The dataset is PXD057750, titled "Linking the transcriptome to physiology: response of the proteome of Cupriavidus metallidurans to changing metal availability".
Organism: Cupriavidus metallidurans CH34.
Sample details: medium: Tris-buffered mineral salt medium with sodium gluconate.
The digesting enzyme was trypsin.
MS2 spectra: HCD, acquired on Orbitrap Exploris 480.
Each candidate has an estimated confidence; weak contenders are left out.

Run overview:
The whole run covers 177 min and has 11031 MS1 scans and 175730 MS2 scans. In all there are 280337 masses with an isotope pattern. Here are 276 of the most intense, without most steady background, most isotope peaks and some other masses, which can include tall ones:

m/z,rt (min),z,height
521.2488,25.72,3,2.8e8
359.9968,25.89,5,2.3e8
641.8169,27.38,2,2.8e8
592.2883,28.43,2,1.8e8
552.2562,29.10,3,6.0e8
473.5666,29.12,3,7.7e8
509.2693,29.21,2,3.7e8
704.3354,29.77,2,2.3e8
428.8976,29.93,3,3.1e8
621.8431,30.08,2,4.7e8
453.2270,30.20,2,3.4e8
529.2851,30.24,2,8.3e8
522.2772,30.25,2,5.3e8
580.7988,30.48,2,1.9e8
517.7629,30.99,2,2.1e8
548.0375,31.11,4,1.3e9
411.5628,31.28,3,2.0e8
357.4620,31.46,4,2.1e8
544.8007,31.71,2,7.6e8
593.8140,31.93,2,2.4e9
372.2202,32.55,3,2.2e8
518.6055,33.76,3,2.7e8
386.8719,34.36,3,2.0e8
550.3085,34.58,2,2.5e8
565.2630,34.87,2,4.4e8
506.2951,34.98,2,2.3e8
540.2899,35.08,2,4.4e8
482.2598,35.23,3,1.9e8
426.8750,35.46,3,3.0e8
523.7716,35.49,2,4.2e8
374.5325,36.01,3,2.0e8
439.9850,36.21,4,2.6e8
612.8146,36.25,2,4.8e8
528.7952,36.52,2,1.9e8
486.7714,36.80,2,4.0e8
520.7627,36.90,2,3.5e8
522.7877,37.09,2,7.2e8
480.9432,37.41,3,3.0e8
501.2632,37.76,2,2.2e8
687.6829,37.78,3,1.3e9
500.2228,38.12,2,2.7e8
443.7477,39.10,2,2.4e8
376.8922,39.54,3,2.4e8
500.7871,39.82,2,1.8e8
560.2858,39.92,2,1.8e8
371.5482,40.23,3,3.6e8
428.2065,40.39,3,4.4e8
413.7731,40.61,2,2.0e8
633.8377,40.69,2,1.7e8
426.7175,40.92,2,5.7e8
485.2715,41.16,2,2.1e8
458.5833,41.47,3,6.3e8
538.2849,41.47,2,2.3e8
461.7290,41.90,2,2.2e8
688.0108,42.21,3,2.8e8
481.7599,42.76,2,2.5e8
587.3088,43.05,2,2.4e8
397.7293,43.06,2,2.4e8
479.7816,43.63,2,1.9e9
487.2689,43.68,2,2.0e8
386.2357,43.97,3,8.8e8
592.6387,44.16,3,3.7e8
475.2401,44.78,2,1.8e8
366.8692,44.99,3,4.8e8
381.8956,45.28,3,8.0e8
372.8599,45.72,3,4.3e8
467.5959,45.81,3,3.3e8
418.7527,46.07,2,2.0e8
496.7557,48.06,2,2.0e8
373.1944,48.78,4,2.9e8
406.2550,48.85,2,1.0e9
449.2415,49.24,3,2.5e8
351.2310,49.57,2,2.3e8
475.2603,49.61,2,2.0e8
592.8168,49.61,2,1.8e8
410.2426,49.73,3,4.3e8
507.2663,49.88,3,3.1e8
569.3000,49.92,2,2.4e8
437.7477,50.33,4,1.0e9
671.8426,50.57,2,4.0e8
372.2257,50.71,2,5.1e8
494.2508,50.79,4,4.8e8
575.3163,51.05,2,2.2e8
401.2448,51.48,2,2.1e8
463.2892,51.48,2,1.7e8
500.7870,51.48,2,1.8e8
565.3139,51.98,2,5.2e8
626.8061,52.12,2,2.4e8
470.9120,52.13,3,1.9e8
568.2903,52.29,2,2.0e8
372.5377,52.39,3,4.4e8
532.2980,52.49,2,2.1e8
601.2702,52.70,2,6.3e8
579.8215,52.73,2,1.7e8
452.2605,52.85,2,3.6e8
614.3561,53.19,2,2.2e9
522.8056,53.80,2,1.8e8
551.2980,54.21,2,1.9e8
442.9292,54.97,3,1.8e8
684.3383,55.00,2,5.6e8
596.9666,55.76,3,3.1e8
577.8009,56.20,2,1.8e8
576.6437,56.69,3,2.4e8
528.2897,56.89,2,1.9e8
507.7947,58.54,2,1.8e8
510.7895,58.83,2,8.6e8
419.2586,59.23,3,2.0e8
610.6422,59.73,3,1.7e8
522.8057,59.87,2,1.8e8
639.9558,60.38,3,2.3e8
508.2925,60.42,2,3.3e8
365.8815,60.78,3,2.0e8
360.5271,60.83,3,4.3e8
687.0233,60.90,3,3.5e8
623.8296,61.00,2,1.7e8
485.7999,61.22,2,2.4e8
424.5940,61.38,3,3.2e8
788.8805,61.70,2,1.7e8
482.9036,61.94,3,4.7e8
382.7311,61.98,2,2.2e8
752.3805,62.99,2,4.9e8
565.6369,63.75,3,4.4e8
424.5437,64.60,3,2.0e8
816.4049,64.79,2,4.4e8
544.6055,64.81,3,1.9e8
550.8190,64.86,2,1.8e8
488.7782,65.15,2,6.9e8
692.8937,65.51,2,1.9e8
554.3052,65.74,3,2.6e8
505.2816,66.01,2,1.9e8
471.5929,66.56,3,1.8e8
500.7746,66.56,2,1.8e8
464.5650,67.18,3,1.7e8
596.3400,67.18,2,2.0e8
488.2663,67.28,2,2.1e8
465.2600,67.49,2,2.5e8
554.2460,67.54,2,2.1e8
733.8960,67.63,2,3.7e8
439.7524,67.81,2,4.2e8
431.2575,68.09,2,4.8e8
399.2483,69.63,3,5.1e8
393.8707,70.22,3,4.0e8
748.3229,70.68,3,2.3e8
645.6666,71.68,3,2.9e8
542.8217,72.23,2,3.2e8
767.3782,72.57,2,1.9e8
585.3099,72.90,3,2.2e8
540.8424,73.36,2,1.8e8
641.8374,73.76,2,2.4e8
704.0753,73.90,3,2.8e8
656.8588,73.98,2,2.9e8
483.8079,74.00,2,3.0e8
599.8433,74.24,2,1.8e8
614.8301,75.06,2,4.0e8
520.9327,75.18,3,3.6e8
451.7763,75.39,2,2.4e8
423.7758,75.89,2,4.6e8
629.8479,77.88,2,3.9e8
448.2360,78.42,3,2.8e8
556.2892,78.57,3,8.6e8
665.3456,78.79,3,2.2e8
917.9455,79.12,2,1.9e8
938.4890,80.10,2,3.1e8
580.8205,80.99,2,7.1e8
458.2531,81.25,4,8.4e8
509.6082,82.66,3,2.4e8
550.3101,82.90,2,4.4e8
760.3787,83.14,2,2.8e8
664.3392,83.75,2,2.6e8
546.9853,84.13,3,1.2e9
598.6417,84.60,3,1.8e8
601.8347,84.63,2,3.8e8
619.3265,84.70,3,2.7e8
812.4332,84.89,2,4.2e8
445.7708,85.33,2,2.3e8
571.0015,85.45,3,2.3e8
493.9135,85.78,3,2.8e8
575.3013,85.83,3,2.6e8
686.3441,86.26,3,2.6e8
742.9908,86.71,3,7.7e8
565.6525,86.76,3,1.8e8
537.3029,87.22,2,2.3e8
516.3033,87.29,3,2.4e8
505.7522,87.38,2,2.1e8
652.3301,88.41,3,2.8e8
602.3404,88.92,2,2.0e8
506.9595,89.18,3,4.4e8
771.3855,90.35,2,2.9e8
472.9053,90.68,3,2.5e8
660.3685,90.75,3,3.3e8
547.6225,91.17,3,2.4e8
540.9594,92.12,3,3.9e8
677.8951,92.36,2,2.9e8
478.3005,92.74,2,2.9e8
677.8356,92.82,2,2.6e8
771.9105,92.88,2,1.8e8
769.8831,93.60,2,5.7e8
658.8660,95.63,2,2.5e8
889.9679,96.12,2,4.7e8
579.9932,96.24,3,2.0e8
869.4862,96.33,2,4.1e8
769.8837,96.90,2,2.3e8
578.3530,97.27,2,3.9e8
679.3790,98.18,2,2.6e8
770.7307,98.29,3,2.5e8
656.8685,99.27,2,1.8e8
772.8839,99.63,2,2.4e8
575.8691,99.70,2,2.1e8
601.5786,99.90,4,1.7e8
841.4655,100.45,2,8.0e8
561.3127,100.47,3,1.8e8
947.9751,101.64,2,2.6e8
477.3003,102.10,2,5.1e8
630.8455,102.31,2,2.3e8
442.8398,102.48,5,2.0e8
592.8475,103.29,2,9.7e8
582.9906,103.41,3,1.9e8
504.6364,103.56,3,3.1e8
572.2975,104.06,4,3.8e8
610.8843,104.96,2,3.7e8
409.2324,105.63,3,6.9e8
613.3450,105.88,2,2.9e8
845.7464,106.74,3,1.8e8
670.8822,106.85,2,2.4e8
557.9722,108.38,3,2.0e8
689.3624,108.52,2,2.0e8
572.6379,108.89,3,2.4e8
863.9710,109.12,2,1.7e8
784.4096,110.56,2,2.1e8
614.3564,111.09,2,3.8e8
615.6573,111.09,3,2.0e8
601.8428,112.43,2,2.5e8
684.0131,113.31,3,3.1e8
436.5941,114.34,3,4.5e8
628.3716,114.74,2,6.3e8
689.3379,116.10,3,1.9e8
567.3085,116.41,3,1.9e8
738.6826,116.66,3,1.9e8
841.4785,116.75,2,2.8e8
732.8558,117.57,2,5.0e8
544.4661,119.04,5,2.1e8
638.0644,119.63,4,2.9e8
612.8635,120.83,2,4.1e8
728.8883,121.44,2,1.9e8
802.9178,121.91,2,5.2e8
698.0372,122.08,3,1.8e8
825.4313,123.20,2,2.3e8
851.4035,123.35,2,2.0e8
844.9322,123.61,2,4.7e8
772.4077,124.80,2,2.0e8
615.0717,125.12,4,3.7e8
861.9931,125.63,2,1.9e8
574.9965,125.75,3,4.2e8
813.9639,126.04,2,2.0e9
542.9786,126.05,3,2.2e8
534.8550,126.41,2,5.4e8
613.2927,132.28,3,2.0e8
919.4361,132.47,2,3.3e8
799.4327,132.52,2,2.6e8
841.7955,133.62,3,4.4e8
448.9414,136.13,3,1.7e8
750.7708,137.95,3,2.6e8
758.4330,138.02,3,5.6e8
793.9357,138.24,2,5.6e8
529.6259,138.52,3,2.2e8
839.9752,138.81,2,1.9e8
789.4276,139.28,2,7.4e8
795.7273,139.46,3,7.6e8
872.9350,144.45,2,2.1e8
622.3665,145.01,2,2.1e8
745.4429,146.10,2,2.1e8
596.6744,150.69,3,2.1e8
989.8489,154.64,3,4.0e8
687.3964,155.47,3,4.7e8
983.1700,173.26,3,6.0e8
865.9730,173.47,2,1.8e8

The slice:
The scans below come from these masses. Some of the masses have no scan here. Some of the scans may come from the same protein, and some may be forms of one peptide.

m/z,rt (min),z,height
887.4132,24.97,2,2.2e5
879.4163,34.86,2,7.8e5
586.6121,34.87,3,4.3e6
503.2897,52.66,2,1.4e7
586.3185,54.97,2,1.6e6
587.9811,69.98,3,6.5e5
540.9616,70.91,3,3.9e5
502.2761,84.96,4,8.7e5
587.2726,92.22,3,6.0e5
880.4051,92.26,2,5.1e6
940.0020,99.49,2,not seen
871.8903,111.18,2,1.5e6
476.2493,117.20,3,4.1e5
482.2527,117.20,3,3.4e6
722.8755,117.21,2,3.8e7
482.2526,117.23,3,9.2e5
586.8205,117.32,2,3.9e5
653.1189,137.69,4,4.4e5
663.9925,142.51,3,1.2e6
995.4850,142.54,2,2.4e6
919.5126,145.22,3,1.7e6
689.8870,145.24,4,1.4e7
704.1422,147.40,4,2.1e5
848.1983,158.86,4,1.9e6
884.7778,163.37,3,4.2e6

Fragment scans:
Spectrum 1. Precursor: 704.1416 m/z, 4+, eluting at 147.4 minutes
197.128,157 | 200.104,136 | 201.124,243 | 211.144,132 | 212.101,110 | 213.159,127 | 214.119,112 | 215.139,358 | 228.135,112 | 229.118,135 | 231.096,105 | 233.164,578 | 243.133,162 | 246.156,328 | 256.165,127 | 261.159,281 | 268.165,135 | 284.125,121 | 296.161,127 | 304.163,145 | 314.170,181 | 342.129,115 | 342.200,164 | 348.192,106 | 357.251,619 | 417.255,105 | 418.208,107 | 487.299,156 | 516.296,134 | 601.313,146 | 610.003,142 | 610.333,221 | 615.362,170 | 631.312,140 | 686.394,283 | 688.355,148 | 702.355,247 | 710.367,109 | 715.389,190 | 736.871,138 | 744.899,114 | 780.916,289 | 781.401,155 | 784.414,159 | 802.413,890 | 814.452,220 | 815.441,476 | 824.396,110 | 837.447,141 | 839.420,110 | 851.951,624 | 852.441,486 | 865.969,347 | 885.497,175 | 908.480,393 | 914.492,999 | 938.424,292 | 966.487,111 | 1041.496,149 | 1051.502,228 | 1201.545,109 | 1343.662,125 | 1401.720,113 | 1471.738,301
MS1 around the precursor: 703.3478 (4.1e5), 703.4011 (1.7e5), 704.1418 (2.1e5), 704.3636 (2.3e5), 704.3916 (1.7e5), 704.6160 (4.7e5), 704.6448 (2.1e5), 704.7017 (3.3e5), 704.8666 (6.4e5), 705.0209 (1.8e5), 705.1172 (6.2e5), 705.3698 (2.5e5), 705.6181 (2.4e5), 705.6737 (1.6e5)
Proposed peptide: FAEIRPEH[Carbamidomethyl]IGPALDVLLAQAQAAVAR
Confidence: 0.20
Competing matches: [Carbamidomethyl]-FAEIRPEHIGPALDVLLAQAQAAVAR 0.10; another sequence or form 0.70
The fragments leave the site open.
Source protein: oligopeptidase A (prlC, Q1LP49), if the peptide is right
Ions assigned under the best match: 246.156: y(2), 268.165: int. IGP, 296.161: int. AEI-H2O, 314.170: int. AEI, 487.299: y(5), 615.362: y(6), 686.394: y(7), 688.355: b(12)^2, 744.899: b(13)^2, 802.413: b(14)^2, 814.452: y(8), 851.951: b(15)^2, 885.497: y(9), 908.480: b(16)^2

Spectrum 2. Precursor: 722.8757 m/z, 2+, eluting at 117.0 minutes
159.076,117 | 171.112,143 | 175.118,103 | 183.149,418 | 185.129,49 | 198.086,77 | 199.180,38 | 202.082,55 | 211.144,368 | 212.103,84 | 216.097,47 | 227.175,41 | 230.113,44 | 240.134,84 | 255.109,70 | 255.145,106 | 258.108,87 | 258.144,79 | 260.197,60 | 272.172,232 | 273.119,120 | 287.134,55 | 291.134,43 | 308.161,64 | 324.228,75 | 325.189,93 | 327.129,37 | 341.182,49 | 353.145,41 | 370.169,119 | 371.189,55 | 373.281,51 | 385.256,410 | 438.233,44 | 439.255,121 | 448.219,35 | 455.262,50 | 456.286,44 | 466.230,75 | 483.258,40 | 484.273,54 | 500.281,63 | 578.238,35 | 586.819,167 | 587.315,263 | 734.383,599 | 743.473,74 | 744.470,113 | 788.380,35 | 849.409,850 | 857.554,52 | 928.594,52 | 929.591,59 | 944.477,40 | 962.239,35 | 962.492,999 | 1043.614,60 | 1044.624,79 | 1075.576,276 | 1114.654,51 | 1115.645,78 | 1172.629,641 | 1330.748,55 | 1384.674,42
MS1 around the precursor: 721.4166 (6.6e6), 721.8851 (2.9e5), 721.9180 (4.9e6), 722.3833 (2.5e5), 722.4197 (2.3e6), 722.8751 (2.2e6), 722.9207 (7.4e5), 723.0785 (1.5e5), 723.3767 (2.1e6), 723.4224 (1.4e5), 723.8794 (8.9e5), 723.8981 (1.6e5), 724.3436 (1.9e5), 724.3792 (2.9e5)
Proposed peptide: ASNPLLDFSDLPR
Confidence: 0.99
Source protein: oligopeptidase A (prlC, Q1LP49)
Ions assigned: 159.076: b(2), 175.118: y(1), 183.149: int. PL-CO, 199.180: int. LL-CO, 202.082: int. SN, 211.144: int. PL, 212.103: int. NP, 227.175: int. LL, 255.109: b(3)-H2O, 255.145: y(2)-NH3, 272.172: y(2), 273.119: b(3), 324.228: int. PLL, 325.189: int. NPL, 353.145: b(4)-NH3, 370.169: b(4), 385.256: y(3), 439.255: int. PLLD, 455.262: a(5), 466.230: b(5)-NH3, 483.258: b(5), 500.281: y(4), 586.819: y(10)^2, 587.315: y(5), 734.383: y(6), 849.409: y(7), 944.477: y(8)-H2O, 962.492: y(8), 1075.576: y(9), 1172.629: y(10)

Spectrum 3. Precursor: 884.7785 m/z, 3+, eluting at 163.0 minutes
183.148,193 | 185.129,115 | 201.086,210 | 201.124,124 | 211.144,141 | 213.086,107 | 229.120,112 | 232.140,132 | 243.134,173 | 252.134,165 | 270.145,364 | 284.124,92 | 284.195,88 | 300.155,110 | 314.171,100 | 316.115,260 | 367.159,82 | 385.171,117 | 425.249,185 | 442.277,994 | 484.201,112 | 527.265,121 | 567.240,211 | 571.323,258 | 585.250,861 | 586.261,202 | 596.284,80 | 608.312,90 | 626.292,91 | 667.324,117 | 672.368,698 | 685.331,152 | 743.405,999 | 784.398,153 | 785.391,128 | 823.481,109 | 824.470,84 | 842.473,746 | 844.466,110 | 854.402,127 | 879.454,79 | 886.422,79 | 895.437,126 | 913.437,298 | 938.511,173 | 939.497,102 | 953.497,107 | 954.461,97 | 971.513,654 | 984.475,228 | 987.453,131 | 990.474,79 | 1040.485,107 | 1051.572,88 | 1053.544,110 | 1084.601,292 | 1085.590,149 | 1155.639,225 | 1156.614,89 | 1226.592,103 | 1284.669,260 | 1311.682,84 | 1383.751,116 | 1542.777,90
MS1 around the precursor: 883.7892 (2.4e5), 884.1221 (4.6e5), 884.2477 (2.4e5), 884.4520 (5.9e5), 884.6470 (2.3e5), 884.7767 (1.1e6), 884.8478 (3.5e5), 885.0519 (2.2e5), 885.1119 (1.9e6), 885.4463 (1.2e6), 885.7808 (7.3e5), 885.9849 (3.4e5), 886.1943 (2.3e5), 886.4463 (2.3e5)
Proposed peptide: AEDPATPATWASAVEALEVATEPLGR
Confidence: 0.99
Source protein: oligopeptidase A (prlC, Q1LP49)
Ions assigned: 183.148: int. PL-CO, 185.129: int. AL, 201.086: b(2), 201.124: int. VE-CO, 211.144: int. PL, 213.086: int. DP, 229.120: int. VE, 232.140: y(2), 243.134: int. LE, 252.134: int. PAT-H2O, 270.145: int. PAT, 284.124: int. DPA, 300.155: int. AVE, 314.171: int. EAL, 316.115: b(3), 385.171: int. DPAT, 425.249: y(4)-NH3, 442.277: y(4), 484.201: b(5), 527.265: int. PATWA, 567.240: b(6)-H2O, 571.323: y(5), 585.250: b(6), 672.368: y(6), 743.405: y(7), 824.470: y(8)-H2O, 842.473: y(8), 854.402: b(9), 953.497: y(9)-H2O, 971.513: y(9), 1040.485: b(10), 1084.601: y(10), 1155.639: y(11), 1284.669: y(12), 1383.751: y(13)

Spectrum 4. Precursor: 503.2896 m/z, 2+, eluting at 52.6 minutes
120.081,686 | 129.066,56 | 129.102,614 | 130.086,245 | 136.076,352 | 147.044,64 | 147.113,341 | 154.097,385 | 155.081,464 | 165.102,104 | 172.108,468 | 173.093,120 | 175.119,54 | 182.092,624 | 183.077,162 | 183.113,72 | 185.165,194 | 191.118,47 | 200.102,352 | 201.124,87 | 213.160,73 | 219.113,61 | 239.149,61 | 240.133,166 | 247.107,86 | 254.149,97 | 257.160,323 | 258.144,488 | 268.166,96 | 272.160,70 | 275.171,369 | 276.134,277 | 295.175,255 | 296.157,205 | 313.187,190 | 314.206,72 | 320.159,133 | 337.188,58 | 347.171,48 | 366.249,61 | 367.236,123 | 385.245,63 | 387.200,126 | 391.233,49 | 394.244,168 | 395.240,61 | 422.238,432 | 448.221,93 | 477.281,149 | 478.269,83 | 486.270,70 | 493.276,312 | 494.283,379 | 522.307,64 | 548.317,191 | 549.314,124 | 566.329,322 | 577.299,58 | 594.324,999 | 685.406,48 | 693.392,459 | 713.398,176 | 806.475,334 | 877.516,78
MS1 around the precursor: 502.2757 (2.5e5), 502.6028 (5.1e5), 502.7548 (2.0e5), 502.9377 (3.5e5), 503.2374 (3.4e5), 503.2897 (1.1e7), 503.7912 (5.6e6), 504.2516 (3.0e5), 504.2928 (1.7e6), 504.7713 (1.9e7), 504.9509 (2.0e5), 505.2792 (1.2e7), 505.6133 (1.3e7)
Proposed peptide: QALVTAFQK
Confidence: 0.99
Source protein: Peptidase M48, Ste24p (yggG, Q1LJF4)
Ions assigned: 120.081: F immonium, 129.102: y(1)-H2O, 130.086: y(1)-NH3, 147.113: y(1), 155.081: int. TA-H2O, 172.108: a(2), 173.093: int. TA, 182.092: b(2)-H2O, 183.077: b(2)-NH3, 183.113: int. VT-H2O, 185.165: int. LV-CO, 191.118: int. AF-CO, 200.102: b(2), 201.124: int. VT, 213.160: int. LV, 219.113: int. AF, 254.149: int. VTA-H2O, 257.160: y(2)-H2O, 258.144: y(2)-NH3, 272.160: int. VTA, 275.171: y(2), 276.134: int. FQ, 295.175: b(3)-H2O, 296.157: b(3)-NH3, 313.187: b(3), 314.206: int. LVT, 320.159: int. TAF, 347.171: int. AFQ, 385.245: int. ALVT, 394.244: b(4)-H2O, 422.238: y(3), 448.221: int. TAFQ, 493.276: y(4), 494.283: p-H2O^2, 566.329: b(6)-H2O, 577.299: y(5)-NH3, 594.324: y(5), 693.392: y(6), 713.398: b(7)-H2O, 806.475: y(7), 877.516: y(8)

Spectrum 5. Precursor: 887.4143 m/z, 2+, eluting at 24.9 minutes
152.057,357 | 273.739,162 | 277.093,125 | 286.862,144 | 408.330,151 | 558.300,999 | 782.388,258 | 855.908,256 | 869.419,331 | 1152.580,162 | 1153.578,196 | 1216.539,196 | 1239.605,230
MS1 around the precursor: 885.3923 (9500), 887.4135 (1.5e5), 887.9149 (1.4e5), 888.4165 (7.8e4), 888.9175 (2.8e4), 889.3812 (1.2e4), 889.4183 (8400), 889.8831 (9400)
Proposed peptide: LDGGQSSM[Oxidation]LSSHPGSAAR
Confidence: 0.60
Competing matches: another sequence or form 0.40
Source protein: Peptidase M48, Ste24p (yggG, Q1LJF4), if the peptide is right
Ions assigned: 558.300: y(6), 782.388: y(8), 869.419: y(9), 1152.580: y(12)-CH4SO, 1153.578: y(12)-CH4SO+i, 1216.539: b(12), 1239.605: y(13)-CH4SO

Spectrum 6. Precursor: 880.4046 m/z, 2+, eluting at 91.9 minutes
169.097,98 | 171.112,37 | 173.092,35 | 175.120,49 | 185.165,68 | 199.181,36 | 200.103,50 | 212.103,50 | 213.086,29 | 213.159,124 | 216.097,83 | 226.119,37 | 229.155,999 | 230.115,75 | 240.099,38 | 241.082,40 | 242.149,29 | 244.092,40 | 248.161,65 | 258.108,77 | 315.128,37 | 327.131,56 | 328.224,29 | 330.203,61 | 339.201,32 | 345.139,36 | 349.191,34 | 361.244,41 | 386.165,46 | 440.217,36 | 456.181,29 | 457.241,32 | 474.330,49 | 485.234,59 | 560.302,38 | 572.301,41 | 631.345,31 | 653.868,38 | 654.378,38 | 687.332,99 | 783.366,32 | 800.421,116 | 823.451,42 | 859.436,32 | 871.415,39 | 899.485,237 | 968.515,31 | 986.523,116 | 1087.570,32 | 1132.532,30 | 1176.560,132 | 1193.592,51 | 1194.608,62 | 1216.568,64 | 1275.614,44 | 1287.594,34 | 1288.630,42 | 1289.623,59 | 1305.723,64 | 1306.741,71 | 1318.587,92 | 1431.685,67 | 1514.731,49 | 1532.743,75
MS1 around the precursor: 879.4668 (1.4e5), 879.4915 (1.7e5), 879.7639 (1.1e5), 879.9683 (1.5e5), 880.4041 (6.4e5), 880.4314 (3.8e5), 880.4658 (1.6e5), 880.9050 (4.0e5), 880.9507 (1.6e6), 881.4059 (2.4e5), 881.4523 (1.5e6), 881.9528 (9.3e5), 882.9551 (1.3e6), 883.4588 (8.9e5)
Proposed peptide: QESQADDYSFDLLTK
Confidence: 0.99
Source protein: Peptidase M48, Ste24p (yggG, Q1LJF4)
Ions assigned: 230.115: a(2), 240.099: b(2)-H2O, 241.082: b(2)-NH3, 248.161: y(2), 258.108: b(2), 327.131: b(3)-H2O, 345.139: b(3), 361.244: y(3), 456.181: b(4)-NH3, 474.330: y(4), 823.451: y(7), 871.415: p-H2O^2, 968.515: y(8)-H2O, 986.523: y(8), 1216.568: y(10), 1287.594: y(11)

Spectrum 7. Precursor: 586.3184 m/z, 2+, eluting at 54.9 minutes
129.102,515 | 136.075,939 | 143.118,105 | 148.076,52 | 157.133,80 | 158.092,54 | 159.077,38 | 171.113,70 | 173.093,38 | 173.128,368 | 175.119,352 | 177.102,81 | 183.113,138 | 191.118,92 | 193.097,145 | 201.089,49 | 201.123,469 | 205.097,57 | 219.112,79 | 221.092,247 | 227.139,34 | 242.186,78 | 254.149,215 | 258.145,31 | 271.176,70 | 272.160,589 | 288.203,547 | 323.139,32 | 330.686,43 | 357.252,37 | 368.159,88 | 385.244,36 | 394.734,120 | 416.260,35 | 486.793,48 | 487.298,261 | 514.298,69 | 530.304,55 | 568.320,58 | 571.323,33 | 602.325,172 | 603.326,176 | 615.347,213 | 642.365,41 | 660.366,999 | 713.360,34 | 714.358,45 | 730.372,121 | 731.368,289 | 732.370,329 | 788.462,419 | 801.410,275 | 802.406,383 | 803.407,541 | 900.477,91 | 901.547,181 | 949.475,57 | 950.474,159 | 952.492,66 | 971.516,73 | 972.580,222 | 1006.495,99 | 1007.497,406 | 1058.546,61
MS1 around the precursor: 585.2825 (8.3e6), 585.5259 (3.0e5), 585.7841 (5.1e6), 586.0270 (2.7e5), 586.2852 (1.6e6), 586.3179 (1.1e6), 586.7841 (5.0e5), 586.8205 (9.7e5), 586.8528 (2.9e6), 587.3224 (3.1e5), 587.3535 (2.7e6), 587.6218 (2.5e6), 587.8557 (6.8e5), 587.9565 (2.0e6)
Proposed peptide: LSAVADTPELR
Confidence: 0.99
Source protein: oligopeptidase A (prlC, Q1LP49)
Ions assigned: 158.092: y(1)-NH3, 173.128: a(2), 175.119: y(1), 183.113: b(2)-H2O, 201.123: b(2), 254.149: b(3)-H2O, 258.145: int. SAV, 271.176: y(2)-NH3, 272.160: b(3), 288.203: y(2), 514.298: y(4), 615.347: y(5), 730.372: y(6), 801.410: y(7), 900.477: y(8), 971.516: y(9), 1058.546: y(10)

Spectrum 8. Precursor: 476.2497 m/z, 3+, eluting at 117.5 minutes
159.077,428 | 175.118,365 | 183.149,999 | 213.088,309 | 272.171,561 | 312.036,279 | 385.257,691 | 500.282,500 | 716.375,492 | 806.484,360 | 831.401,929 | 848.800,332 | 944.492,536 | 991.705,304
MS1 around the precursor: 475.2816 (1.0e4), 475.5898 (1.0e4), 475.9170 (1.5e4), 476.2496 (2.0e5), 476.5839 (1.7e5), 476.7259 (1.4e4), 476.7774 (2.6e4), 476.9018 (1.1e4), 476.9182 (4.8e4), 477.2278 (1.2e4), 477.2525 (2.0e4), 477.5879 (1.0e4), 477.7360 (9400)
Against scan 2, the neutral mass is about 18.01 Da lighter. The peaks in common include scan 2's b(2), y(1), y(2), y(3) and y(4). Shifted by that mass: scan 2's y(6) to 716.375, y(7) to 831.401, y(8) to 944.492.
Proposed peptide: ASNPLLDFS[Dehydrated]DLPR
Confidence: 0.85
Competing matches: another sequence or form 0.15
Source protein: oligopeptidase A (prlC, Q1LP49)
Ions assigned: 159.077: b(2), 175.118: y(1), 272.171: y(2), 385.257: y(3), 500.282: y(4), 716.375: y(6), 831.401: y(7), 944.492: y(8)

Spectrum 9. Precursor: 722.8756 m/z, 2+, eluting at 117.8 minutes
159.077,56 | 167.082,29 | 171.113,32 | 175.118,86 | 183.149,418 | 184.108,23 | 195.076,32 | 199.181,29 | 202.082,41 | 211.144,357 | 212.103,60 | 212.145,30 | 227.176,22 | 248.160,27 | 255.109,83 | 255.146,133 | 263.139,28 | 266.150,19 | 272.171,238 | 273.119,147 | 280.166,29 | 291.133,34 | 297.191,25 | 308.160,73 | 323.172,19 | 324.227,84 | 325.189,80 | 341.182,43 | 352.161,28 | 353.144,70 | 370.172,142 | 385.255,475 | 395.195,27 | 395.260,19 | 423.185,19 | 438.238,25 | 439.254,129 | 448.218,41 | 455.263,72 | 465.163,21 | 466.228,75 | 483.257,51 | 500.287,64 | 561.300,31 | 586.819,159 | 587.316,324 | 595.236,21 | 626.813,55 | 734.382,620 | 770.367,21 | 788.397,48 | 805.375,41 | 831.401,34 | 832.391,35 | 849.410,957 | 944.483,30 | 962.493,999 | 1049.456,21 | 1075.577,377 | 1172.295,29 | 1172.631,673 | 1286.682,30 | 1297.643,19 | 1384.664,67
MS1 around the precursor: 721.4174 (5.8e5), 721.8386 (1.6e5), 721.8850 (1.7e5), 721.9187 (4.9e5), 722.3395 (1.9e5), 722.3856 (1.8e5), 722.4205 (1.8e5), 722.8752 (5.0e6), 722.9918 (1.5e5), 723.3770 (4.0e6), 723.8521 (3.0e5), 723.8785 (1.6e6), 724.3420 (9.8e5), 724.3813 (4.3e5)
Same precursor as scan 2. Recurring here: that scan's y(4), y(5), y(6), y(7), y(8), y(9), y(10) and y(10)^2.
Proposed peptide: ASNPLLDFSDLPR
Confidence: 0.99
Source protein: oligopeptidase A (prlC, Q1LP49)
Ions assigned: 159.077: b(2), 175.118: y(1), 183.149: int. PL-CO, 184.108: int. NP-CO, 199.181: int. LL-CO, 202.082: int. SN, 211.144: int. PL, 212.103: int. NP, 212.145: int. PL+i, 227.176: int. LL, 255.109: b(3)-H2O, 255.146: y(2)-NH3, 272.171: y(2), 273.119: b(3), 324.227: int. PLL, 325.189: int. NPL, 352.161: b(4)-H2O, 353.144: b(4)-NH3, 370.172: b(4), 385.255: y(3), 439.254: int. PLLD, 455.263: a(5), 465.163: int. DFSD, 466.228: b(5)-NH3, 483.257: b(5), 500.287: y(4), 586.819: y(10)^2, 587.316: y(5), 734.382: y(6), 831.401: y(7)-H2O, 832.391: y(7)-NH3, 849.410: y(7), 944.483: y(8)-H2O, 962.493: y(8), 1075.577: y(9), 1172.631: y(10), 1286.682: y(11)

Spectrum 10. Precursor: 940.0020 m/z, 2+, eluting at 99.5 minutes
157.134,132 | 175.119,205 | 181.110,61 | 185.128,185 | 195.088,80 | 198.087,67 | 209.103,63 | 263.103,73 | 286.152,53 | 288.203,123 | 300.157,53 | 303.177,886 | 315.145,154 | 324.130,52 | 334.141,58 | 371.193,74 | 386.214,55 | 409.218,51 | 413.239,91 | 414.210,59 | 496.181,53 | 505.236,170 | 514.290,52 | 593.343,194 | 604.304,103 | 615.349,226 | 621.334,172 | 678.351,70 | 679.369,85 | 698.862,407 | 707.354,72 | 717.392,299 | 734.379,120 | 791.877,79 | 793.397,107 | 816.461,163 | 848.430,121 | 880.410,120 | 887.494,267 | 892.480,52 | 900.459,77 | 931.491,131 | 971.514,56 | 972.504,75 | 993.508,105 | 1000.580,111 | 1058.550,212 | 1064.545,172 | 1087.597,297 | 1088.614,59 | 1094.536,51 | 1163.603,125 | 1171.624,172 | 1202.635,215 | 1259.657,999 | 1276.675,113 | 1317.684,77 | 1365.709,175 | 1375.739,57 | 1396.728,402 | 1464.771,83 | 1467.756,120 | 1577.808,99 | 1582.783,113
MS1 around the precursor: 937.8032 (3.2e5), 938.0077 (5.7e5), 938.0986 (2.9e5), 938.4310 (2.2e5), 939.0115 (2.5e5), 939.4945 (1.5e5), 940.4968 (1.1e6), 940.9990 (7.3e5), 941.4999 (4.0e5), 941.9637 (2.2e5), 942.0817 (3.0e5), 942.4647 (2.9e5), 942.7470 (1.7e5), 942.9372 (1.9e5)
Proposed peptide: AWGVVGHLSAVADTPELR picked at isotope +1
Confidence: 0.99
Source protein: oligopeptidase A (prlC, Q1LP49)
Ions assigned: 175.119: y(1), 288.203: y(2), 315.145: b(3), 414.210: b(4), 514.290: y(4), 615.349: y(5), 679.369: a(7), 707.354: b(7), 971.514: y(9), 1058.550: y(10), 1171.624: y(11), 1365.709: y(13), 1464.771: y(14)

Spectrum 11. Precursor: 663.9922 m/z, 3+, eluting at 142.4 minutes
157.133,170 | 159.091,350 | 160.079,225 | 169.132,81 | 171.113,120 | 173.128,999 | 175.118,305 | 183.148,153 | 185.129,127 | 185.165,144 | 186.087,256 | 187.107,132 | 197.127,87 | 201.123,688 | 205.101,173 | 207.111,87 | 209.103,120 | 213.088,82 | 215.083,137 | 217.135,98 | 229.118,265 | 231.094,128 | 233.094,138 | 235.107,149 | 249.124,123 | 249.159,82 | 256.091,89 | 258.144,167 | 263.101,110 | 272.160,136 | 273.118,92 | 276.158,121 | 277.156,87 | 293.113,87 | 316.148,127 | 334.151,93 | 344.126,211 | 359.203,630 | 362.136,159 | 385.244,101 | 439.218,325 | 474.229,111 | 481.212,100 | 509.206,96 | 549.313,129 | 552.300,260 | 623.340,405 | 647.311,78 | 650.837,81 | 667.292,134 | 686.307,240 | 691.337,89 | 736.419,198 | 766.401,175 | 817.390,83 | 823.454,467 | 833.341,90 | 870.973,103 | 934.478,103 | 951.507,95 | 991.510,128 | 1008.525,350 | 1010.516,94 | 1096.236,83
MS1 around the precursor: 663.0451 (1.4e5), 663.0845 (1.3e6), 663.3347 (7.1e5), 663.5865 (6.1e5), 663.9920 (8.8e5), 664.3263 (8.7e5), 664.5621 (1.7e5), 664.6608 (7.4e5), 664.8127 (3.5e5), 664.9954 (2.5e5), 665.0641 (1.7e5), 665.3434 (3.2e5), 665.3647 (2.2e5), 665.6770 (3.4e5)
Proposed peptide: MTEFWSSLGQSLALYEK
Confidence: 0.99
Source protein: oligopeptidase A (prlC, Q1LP49)
Ions assigned: 159.091: W immonium, 205.101: a(2), 215.083: b(2)-H2O, 233.094: b(2), 258.144: y(2)-H2O, 272.160: int. SLA, 273.118: int. GQS, 276.158: y(2), 344.126: b(3)-H2O, 362.136: b(3), 385.244: int. SLAL, 439.218: y(3), 474.229: int. WSSL, 481.212: a(4), 509.206: b(4), 552.300: y(4), 623.340: y(5), 736.419: y(6), 823.454: y(7), 934.478: y(8)-NH3, 951.507: y(8), 991.510: y(9)-NH3, 1008.525: y(9)

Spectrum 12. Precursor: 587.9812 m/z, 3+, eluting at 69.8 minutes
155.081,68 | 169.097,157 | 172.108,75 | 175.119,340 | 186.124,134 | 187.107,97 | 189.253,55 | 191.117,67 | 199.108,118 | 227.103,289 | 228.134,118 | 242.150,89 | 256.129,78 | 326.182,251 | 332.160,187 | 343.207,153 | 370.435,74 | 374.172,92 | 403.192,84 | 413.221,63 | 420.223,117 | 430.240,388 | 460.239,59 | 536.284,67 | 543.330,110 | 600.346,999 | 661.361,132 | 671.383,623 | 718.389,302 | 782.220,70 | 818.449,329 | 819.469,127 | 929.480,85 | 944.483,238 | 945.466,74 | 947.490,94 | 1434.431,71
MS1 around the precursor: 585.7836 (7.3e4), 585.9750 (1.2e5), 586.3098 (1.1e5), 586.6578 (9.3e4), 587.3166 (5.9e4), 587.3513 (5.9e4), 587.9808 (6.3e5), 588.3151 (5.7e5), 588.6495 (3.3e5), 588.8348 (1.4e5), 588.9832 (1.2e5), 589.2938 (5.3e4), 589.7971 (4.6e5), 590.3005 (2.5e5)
Proposed peptide: [Carbamidomethyl]-YKAVAAGPEFAGLSPAR
Confidence: 0.40
Competing matches: YK[Carbamidomethyl]AVAAGPEFAGLSPAR 0.30; another sequence or form 0.30
The fragments leave the site open.
Source protein: oligopeptidase A (prlC, Q1LP49), if the peptide is right
Ions assigned under the best match: 155.081: int. GP, 169.097: int. PA, 172.108: y(3)^2, 175.119: y(1), 199.108: int. PE-CO, 227.103: int. PE, 242.150: int. AVA, 256.129: int. SPA, 326.182: y(3)-NH3, 332.160: b(2)-NH3, 343.207: y(3), 374.172: int. PEF, 420.223: b(3), 430.240: y(4), 543.330: y(5), 600.346: y(6), 661.361: b(6), 671.383: y(7), 718.389: b(7), 818.449: y(8), 929.480: y(9)-H2O, 944.483: b(9), 947.490: y(9)

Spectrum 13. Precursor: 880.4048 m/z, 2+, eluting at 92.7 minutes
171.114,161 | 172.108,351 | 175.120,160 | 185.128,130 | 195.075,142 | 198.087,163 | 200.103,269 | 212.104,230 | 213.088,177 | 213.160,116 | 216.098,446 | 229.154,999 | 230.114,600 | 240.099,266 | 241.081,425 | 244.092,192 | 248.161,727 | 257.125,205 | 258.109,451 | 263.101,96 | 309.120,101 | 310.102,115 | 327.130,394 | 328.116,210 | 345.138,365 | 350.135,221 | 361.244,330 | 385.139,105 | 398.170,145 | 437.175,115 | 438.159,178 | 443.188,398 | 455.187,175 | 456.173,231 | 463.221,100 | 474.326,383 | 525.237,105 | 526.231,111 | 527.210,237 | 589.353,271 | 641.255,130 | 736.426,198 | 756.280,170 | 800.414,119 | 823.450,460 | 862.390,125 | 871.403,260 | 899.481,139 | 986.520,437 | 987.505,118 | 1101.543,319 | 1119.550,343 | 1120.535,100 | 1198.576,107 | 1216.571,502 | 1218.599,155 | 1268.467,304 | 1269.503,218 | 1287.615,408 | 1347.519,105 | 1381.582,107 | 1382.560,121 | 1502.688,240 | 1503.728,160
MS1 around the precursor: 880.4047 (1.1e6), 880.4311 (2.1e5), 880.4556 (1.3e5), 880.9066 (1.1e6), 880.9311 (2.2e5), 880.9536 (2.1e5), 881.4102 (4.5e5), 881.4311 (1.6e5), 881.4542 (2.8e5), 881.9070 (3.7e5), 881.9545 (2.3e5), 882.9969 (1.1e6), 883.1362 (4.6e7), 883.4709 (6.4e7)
The same precursor as scan 6. Shared peaks include scan 6's b(3), y(2), y(3), y(4), y(7), y(8), y(10) and y(11).
Proposed peptide: QESQADDYSFDLLTK
Confidence: 0.99
Source protein: Peptidase M48, Ste24p (yggG, Q1LJF4)
Ions assigned: 172.108: int. QA-CO, 198.087: int. SQ-H2O, 200.103: int. QA, 216.098: int. SQ, 230.114: a(2), 240.099: b(2)-H2O, 241.081: b(2)-NH3, 248.161: y(2), 258.109: b(2), 263.101: int. FD, 327.130: b(3)-H2O, 328.116: b(3)-NH3, 345.138: b(3), 350.135: int. SFD, 361.244: y(3), 398.170: int. YSF, 455.187: b(4)-H2O, 456.173: b(4)-NH3, 463.221: int. SFDL, 474.326: y(4), 526.231: b(5)-H2O, 527.210: b(5)-NH3, 589.353: y(5), 641.255: b(6)-H2O, 736.426: y(6), 756.280: b(7)-H2O, 823.450: y(7), 871.403: p-H2O^2, 986.520: y(8), 1101.543: y(9), 1198.576: y(10)-H2O, 1216.571: y(10), 1268.467: b(11)-H2O, 1287.615: y(11), 1382.560: b(12)-NH3, 1502.688: y(13)

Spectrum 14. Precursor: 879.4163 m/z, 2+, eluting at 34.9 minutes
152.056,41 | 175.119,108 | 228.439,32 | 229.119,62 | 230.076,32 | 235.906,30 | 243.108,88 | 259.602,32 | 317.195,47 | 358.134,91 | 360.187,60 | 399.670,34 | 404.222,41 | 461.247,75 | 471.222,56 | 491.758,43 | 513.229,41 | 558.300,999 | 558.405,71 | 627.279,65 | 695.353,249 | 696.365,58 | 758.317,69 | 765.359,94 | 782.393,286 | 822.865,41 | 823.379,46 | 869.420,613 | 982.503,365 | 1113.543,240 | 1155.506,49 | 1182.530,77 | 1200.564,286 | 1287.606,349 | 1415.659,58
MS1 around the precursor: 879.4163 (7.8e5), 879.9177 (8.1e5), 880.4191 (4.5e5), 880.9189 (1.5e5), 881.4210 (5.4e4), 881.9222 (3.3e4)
Proposed peptide: LDGGQSSMLSSHPGSAAR
Confidence: 0.99
Source protein: Peptidase M48, Ste24p (yggG, Q1LJF4)
Ions assigned: 175.119: y(1), 229.119: b(2), 230.076: int. DGG, 243.108: int. GGQ, 317.195: y(3), 358.134: int. DGGQ, 404.222: y(4), 461.247: y(5), 471.222: b(5), 491.758: y(10)^2, 558.300: y(6), 627.279: b(7)-H2O, 695.353: y(7), 758.317: b(8)-H2O, 765.359: y(16)^2, 782.393: y(8), 822.865: y(17)^2, 869.420: y(9), 982.503: y(10), 1113.543: y(11), 1182.530: b(12)-H2O, 1200.564: y(12), 1287.606: y(13), 1415.659: y(14)

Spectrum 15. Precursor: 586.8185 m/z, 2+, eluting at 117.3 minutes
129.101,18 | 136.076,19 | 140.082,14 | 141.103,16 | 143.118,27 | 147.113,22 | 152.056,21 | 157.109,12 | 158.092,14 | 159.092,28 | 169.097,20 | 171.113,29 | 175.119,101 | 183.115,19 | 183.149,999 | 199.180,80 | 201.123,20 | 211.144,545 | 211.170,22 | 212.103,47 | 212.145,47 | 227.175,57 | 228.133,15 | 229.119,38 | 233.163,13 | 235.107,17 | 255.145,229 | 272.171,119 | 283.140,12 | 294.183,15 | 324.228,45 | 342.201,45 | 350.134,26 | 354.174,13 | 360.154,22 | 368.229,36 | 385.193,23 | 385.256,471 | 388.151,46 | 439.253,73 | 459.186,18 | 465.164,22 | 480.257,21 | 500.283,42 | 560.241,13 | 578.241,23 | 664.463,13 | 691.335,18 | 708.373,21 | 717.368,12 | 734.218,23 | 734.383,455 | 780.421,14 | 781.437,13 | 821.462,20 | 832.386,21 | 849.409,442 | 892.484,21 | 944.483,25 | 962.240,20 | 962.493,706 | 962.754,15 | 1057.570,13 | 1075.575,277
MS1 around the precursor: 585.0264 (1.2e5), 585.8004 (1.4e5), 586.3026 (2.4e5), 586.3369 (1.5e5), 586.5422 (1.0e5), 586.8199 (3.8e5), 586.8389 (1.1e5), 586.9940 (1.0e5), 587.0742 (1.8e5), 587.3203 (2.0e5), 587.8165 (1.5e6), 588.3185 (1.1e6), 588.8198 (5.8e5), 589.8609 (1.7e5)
Compared with scan 9, the neutral mass is about 272.11 Da lighter. The peaks in common include scan 9's y(1), y(2), y(3), y(4), y(6), y(7), y(8) and y(9). Moved by the same mass: scan 9's b(5) to 211.144 (b(2) here).
Proposed peptide: PLLDFSDLPR
Confidence: 0.99
Source protein: oligopeptidase A (prlC, Q1LP49)
Ions assigned: 157.109: y(1)-H2O, 158.092: y(1)-NH3, 175.119: y(1), 183.149: a(2), 199.180: int. LL-CO, 201.123: int. LD-CO, 211.144: b(2), 227.175: int. LL, 229.119: int. LD, 235.107: int. FS, 255.145: y(2)-NH3, 272.171: y(2), 324.228: b(3), 342.201: int. LLD, 350.134: int. DFS, 368.229: y(3)-NH3, 385.256: y(3), 439.253: b(4), 465.164: int. DFSD, 500.283: y(4), 734.383: y(6), 832.386: y(7)-NH3, 849.409: y(7), 944.483: y(8)-H2O, 962.493: y(8), 1057.570: y(9)-H2O, 1075.575: y(9)

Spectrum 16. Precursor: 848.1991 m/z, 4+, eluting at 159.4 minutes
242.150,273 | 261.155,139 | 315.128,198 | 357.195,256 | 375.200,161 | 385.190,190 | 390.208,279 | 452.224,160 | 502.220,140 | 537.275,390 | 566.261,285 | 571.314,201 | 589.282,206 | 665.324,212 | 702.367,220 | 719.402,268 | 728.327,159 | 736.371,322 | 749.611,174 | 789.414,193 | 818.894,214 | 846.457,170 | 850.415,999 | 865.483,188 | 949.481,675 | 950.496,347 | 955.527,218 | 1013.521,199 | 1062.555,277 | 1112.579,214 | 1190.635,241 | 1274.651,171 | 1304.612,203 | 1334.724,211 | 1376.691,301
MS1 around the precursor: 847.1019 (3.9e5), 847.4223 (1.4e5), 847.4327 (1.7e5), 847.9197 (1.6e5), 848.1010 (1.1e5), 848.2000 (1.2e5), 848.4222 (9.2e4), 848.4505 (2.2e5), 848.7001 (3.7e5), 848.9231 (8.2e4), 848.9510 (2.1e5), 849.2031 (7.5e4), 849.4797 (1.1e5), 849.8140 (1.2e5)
Proposed peptide: GLLGSTGNATLTALSSSQLGALGEQLVNAQFSQR
Confidence: 0.90
Source protein: Peptidase M48, Ste24p (yggG, Q1LJF4)
Ions assigned: 242.150: int. QL, 315.128: int. GEQ, 390.208: y(3), 537.275: y(4), 736.371: y(6), 850.415: y(7), 949.481: y(8), 1062.555: y(9), 1190.635: y(10), 1376.691: y(12)

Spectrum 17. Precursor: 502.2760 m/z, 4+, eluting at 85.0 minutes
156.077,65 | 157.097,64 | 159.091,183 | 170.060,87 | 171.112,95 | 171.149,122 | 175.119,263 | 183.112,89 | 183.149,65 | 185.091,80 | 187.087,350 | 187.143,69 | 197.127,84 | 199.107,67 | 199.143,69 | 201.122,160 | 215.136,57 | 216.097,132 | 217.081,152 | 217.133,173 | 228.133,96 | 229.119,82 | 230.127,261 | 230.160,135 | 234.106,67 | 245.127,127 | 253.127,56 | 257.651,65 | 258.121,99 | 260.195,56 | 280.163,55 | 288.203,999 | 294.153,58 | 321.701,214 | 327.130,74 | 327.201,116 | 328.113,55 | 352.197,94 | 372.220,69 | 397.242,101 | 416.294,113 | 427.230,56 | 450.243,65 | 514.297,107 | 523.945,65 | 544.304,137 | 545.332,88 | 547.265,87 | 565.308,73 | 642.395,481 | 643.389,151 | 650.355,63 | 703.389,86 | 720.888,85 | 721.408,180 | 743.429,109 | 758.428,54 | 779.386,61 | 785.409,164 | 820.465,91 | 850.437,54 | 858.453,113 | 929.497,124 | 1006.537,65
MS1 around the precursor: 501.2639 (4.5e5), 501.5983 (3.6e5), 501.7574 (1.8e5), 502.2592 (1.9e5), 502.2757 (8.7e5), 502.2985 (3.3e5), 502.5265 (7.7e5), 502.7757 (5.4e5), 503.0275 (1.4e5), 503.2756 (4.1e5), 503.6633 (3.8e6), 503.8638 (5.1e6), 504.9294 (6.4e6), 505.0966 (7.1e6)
Proposed peptide: AWGVVGHLSAVADTPELRK
Confidence: 0.90
Source protein: oligopeptidase A (prlC, Q1LP49)
Ions assigned: 159.091: W immonium, 230.127: a(2), 258.121: b(2), 294.153: int. VGH, 321.701: y(5)^2, 372.220: y(6)^2, 416.294: y(3), 545.332: y(4), 642.395: y(5), 650.355: y(12)^2, 743.429: y(6), 858.453: y(7), 929.497: y(8)

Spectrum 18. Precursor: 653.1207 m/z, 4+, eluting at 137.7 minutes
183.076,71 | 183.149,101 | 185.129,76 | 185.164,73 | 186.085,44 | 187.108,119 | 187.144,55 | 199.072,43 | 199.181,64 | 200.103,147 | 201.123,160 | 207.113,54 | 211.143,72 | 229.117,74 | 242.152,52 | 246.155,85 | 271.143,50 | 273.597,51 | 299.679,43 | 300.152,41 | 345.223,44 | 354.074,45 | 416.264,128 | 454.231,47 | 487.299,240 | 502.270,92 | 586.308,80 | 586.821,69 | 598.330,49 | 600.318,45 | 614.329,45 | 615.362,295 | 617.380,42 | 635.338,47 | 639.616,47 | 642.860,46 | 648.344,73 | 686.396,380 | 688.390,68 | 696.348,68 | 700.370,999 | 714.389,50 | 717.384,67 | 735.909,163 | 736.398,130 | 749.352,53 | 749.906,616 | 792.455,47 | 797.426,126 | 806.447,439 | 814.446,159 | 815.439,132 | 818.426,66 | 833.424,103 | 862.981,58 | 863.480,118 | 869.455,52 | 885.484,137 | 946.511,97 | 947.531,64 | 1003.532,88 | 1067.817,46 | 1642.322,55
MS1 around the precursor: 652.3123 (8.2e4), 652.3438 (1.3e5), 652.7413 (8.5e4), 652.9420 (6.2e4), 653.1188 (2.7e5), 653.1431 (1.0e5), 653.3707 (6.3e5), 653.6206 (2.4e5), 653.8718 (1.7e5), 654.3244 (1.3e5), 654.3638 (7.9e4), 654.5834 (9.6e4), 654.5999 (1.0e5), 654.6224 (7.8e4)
Proposed peptide: AEIRPEHIGPALDVLLAQAQAAVAR
Confidence: 0.99
Source protein: oligopeptidase A (prlC, Q1LP49)
Ions assigned: 183.076: b(2)-H2O, 185.129: int. AL, 200.103: int. AQ, 201.123: int. LD-CO, 229.117: int. LD, 242.152: int. AAV, 246.155: y(2), 345.223: y(3), 416.264: y(4), 487.299: y(5), 502.270: b(9)^2, 586.308: b(11)^2, 598.330: y(6)-NH3, 615.362: y(6), 642.860: b(12)^2, 686.396: y(7), 700.370: b(13)^2, 749.906: b(14)^2, 797.426: y(8)-NH3, 806.447: b(15)^2, 814.446: y(8), 833.424: b(7), 862.981: b(16)^2, 863.480: b(16)^2+i, 885.484: y(9), 946.511: b(8), 1003.532: b(9)

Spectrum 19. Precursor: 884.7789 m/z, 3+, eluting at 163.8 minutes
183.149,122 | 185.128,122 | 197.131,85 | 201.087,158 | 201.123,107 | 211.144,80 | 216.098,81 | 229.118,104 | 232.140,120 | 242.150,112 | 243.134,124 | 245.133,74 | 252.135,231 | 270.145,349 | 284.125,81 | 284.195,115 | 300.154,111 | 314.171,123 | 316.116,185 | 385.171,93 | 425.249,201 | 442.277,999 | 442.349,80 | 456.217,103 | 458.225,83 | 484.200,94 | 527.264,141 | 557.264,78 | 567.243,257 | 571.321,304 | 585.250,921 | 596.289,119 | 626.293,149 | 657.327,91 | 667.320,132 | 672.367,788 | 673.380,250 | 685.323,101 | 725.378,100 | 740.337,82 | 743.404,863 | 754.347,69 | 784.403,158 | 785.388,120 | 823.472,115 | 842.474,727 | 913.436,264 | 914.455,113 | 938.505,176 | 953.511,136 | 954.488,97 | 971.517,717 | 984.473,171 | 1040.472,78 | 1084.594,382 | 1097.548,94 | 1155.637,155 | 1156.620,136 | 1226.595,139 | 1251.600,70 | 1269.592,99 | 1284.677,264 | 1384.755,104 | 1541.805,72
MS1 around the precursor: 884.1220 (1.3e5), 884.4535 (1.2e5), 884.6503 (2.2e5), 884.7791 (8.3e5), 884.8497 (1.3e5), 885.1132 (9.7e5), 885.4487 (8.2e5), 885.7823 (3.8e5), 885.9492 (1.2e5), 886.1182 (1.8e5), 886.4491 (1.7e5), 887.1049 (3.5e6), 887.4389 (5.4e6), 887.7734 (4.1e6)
Same precursor as scan 3. Shared peaks include scan 3's y(5), y(6), y(7), y(8), y(9), y(10), y(11) and y(12).
Proposed peptide: AEDPATPATWASAVEALEVATEPLGR
Confidence: 0.99
Source protein: oligopeptidase A (prlC, Q1LP49)
Ions assigned: 183.149: int. PL-CO, 185.128: int. AL, 201.087: b(2), 201.123: int. VE-CO, 211.144: int. PL, 229.118: int. VE, 232.140: y(2), 243.134: int. LE, 252.135: int. PAT-H2O, 270.145: int. PAT, 284.125: int. DPA, 300.154: int. AVE, 314.171: int. EAL, 316.116: b(3), 385.171: int. DPAT, 425.249: y(4)-NH3, 442.277: y(4), 484.200: b(5), 527.264: int. PATWA, 567.243: b(6)-H2O, 571.321: y(5), 585.250: b(6), 672.367: y(6), 743.404: y(7), 842.474: y(8), 953.511: y(9)-H2O, 954.488: y(9)-NH3, 971.517: y(9), 1040.472: b(10), 1084.594: y(10), 1155.637: y(11), 1269.592: b(13), 1284.677: y(12), 1541.805: y(15)

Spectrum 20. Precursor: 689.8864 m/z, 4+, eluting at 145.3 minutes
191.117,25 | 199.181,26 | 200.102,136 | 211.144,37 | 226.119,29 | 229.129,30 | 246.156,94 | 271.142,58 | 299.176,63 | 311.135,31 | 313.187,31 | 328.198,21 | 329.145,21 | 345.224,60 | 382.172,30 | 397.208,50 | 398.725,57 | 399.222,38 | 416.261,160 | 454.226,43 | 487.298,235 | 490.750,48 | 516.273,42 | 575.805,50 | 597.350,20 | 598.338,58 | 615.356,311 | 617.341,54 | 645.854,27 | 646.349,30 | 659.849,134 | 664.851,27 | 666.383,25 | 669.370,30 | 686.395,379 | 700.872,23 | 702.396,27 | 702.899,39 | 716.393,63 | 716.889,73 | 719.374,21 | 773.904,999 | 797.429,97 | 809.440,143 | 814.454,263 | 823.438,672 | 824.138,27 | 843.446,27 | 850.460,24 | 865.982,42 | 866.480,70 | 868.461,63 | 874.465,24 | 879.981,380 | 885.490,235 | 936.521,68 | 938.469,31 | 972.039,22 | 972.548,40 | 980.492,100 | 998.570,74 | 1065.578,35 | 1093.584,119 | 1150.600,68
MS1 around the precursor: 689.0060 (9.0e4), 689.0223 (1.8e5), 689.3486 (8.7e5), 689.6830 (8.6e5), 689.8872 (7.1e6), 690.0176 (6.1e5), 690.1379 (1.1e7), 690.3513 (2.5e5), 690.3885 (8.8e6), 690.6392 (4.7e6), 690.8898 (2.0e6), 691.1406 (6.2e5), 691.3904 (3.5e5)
Against scan 18, this peptide measures about 147.06 Da heavier. The peaks in common include that scan's y(2), y(3), y(4), y(5), y(6), y(7), y(8) and y(9). Moved by the same mass, divided by the ion's charge: scan 18's b(7) to 980.492 (b(8) here), b(8) to 1093.584 (b(9) here), b(9) to 1150.600 (b(10) here), b(9)^2 to 575.805 (b(10)^2 here), b(11)^2 to 659.849 (b(12)^2 here).
Proposed peptide: FAEIRPEHIGPALDVLLAQAQAAVAR
Confidence: 0.99
Source protein: oligopeptidase A (prlC, Q1LP49)
Ions assigned: 191.117: a(2), 200.102: int. AQ, 226.119: int. GPA, 229.129: y(2)-NH3, 246.156: y(2), 271.142: int. AQA, 313.187: int. LAQ, 328.198: y(3)-NH3, 345.224: y(3), 397.208: int. PALD, 399.222: int. ALDV, 416.261: y(4), 487.298: y(5), 490.750: b(8)^2, 516.273: b(14)^3, 575.805: b(10)^2, 597.350: y(12)-NH3^2, 615.356: y(6), 617.341: b(5), 659.849: b(12)^2, 669.370: y(7)-NH3, 686.395: y(7), 716.393: b(13)^2, 716.889: b(13)^2+i, 773.904: b(14)^2, 797.429: y(8)-NH3, 814.454: y(8), 823.438: b(15)^2, 868.461: y(9)-NH3, 879.981: b(16)^2, 885.490: y(9), 936.521: b(17)^2, 972.039: b(18)^2, 972.548: b(18)^2+i, 980.492: b(8), 998.570: y(10), 1065.578: a(9), 1093.584: b(9), 1150.600: b(10)

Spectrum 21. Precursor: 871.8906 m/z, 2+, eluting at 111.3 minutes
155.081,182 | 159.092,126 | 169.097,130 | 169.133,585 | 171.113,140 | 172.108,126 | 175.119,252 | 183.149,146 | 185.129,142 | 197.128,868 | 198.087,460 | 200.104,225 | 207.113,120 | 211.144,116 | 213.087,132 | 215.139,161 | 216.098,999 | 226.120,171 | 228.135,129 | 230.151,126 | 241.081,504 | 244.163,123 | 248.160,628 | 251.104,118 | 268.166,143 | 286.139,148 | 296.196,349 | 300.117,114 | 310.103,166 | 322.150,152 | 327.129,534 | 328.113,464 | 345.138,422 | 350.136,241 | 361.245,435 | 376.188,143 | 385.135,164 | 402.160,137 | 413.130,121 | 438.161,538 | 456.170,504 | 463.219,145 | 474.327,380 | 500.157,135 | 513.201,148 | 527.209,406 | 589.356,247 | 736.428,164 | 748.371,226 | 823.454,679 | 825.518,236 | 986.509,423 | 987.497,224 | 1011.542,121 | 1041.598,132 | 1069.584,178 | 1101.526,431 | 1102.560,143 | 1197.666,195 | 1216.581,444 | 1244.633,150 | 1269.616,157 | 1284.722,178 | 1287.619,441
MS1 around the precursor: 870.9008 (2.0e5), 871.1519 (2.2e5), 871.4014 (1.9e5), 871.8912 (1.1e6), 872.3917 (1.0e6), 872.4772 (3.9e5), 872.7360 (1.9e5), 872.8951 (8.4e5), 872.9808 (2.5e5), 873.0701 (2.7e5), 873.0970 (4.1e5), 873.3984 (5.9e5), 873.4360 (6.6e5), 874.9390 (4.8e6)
Relative to scan 6, this peptide measures about 17.03 Da lighter. Shared peaks include that scan's y(2), y(3), y(4), y(7), y(8), y(10) and y(11). Moved by the same mass: scan 6's b(2) to 241.081, b(3) to 328.113.
Proposed peptide: [Gln->pyro-Glu]-QESQADDYSFDLLTK
Confidence: 0.99
Source protein: Peptidase M48, Ste24p (yggG, Q1LJF4)
Ions assigned: 172.108: int. QA-CO, 197.128: int. LT-H2O, 198.087: int. SQ-H2O, 200.104: int. QA, 213.087: a(2), 215.139: int. LT, 216.098: int. SQ, 230.151: y(2)-H2O, 241.081: b(2), 248.160: y(2), 251.104: int. YS, 300.117: a(3), 310.103: b(3)-H2O, 327.129: int. ESQ-H2O, 328.113: b(3), 345.138: int. ESQ, 350.136: int. SFD, 361.245: y(3), 376.188: int. FDL, 402.160: int. SQAD, 438.161: b(4)-H2O, 456.170: b(4), 463.219: int. SFDL, 474.327: y(4), 527.209: b(5), 589.356: y(5), 736.428: y(6), 823.454: y(7), 986.509: y(8), 1216.581: y(10), 1269.616: y(11)-H2O, 1287.619: y(11)

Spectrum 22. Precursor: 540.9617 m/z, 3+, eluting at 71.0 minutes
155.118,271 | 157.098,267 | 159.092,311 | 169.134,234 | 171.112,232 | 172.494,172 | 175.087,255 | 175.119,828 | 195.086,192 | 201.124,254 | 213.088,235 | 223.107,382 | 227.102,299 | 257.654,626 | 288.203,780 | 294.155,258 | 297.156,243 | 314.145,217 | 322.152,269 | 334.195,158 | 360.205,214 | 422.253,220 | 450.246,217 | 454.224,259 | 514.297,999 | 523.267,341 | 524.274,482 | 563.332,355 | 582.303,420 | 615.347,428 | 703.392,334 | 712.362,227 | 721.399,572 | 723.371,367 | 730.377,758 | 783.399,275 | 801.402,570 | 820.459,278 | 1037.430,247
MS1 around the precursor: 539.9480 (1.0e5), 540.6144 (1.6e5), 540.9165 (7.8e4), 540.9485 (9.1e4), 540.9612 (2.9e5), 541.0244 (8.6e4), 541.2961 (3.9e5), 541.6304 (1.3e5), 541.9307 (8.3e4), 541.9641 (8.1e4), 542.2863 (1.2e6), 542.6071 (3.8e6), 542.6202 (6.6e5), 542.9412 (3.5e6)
Compared with scan 7, this peptide measures about 449.24 Da heavier. Shared peaks include that scan's y(1), y(2), y(4), y(5), y(6) and y(7). Moved by the same mass: that scan's b(3) to 721.399 (b(8) here).
Proposed peptide: GVVGHLSAVADTPELR
Confidence: 0.99
Source protein: oligopeptidase A (prlC, Q1LP49)
Ions assigned: 157.098: b(2), 171.112: int. AV, 175.119: y(1), 195.086: int. GH, 201.124: int. LS, 227.102: int. PE, 257.654: y(4)^2, 288.203: y(2), 294.155: int. VGH, 422.253: a(5), 450.246: b(5), 514.297: y(4), 563.332: b(6), 615.347: y(5), 703.392: b(8)-H2O, 712.362: y(6)-H2O, 721.399: b(8), 730.377: y(6), 783.399: y(7)-H2O, 801.402: y(7), 820.459: b(9)

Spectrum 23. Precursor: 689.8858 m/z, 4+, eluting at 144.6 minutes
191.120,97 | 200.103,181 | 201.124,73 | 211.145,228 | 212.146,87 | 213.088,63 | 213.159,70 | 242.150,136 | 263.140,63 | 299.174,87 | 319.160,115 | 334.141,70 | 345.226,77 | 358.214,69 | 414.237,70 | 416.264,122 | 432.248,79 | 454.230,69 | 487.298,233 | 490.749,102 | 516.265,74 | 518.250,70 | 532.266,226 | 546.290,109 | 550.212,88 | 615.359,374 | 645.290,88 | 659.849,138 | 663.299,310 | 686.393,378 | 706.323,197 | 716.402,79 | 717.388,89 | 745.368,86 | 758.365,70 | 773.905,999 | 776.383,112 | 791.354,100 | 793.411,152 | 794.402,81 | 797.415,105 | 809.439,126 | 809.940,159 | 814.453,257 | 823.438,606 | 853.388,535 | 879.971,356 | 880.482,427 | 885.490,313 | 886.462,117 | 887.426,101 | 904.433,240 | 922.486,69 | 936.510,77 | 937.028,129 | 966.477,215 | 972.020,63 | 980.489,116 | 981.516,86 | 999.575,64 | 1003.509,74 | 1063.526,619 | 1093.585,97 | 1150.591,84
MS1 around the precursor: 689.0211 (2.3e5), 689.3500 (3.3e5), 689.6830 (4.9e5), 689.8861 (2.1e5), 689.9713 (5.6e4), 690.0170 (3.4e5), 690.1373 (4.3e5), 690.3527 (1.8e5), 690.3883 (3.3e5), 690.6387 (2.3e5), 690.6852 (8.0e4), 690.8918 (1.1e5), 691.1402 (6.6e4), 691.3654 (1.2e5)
The same precursor as scan 20. The peaks in common include scan 20's b(17)^2, y(3), y(4), y(5), y(6), y(7), y(8) and y(9).
Proposed peptide: FAEIRPEHIGPALDVLLAQAQAAVAR
Confidence: 0.99
Source protein: oligopeptidase A (prlC, Q1LP49)
Ions assigned: 191.120: a(2), 200.103: int. AQ, 213.159: int. VL, 242.150: int. AAV, 345.226: y(3), 416.264: y(4), 487.298: y(5), 490.749: b(8)^2, 516.265: b(14)^3, 615.359: y(6), 659.849: b(12)^2, 686.393: y(7), 716.402: b(13)^2, 773.905: b(14)^2, 797.415: y(8)-NH3, 814.453: y(8), 823.438: b(15)^2, 879.971: b(16)^2, 885.490: y(9), 936.510: b(17)^2, 980.489: b(8), 1093.585: b(9), 1150.591: b(10)

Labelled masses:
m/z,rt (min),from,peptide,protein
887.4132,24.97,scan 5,LDGGQSSM[Oxidation]LSSHPGSAAR (uncertain),"yggG, if the peptide is right"
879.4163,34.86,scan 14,LDGGQSSMLSSHPGSAAR,yggG
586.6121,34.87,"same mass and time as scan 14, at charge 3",LDGGQSSMLSSHPGSAAR,yggG
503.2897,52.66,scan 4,QALVTAFQK,yggG
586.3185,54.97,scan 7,LSAVADTPELR,prlC
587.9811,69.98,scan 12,[Carbamidomethyl]-YKAVAAGPEFAGLSPAR (only a guess),"prlC, if the peptide is right"
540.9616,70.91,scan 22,GVVGHLSAVADTPELR,prlC
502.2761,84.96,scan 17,AWGVVGHLSAVADTPELRK,prlC
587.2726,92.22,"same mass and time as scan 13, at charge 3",QESQADDYSFDLLTK,yggG
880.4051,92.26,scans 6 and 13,QESQADDYSFDLLTK,yggG
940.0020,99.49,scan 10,AWGVVGHLSAVADTPELR picked at isotope +1,prlC
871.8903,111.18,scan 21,[Gln->pyro-Glu]-QESQADDYSFDLLTK,yggG
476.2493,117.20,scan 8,ASNPLLDFS[Dehydrated]DLPR,prlC
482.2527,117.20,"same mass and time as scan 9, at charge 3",ASNPLLDFSDLPR,prlC
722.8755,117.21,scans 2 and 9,ASNPLLDFSDLPR,prlC
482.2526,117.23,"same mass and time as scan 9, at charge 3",ASNPLLDFSDLPR,prlC
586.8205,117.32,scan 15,PLLDFSDLPR,prlC
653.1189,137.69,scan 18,AEIRPEHIGPALDVLLAQAQAAVAR,prlC
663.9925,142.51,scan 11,MTEFWSSLGQSLALYEK,prlC
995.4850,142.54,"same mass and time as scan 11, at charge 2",MTEFWSSLGQSLALYEK,prlC
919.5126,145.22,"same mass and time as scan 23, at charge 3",FAEIRPEHIGPALDVLLAQAQAAVAR,prlC
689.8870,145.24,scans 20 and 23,FAEIRPEHIGPALDVLLAQAQAAVAR,prlC
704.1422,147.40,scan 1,FAEIRPEH[Carbamidomethyl]IGPALDVLLAQAQAAVAR (only a guess),"prlC, if the peptide is right"
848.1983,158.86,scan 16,GLLGSTGNATLTALSSSQLGALGEQLVNAQFSQR,yggG
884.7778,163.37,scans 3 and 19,AEDPATPATWASAVEALEVATEPLGR,prlC

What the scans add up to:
- Scans 2, 3, 7, 8, 9, 10, 11, 15, 17, 18, 19, 20, 22 and 23: 10 peptides of oligopeptidase A (prlC, Q1LP49). These scans cover residues 8-91 and 100-116 of its 700 residues. Scans 1 and 12 may belong here too.
- Scans 4, 6, 13, 14, 16 and 21: 4 peptides of Peptidase M48, Ste24p (yggG, Q1LJF4). These scans cover residues 154-202, 208-216 and 220-237 of its 249 residues. Scan 5 may belong here too.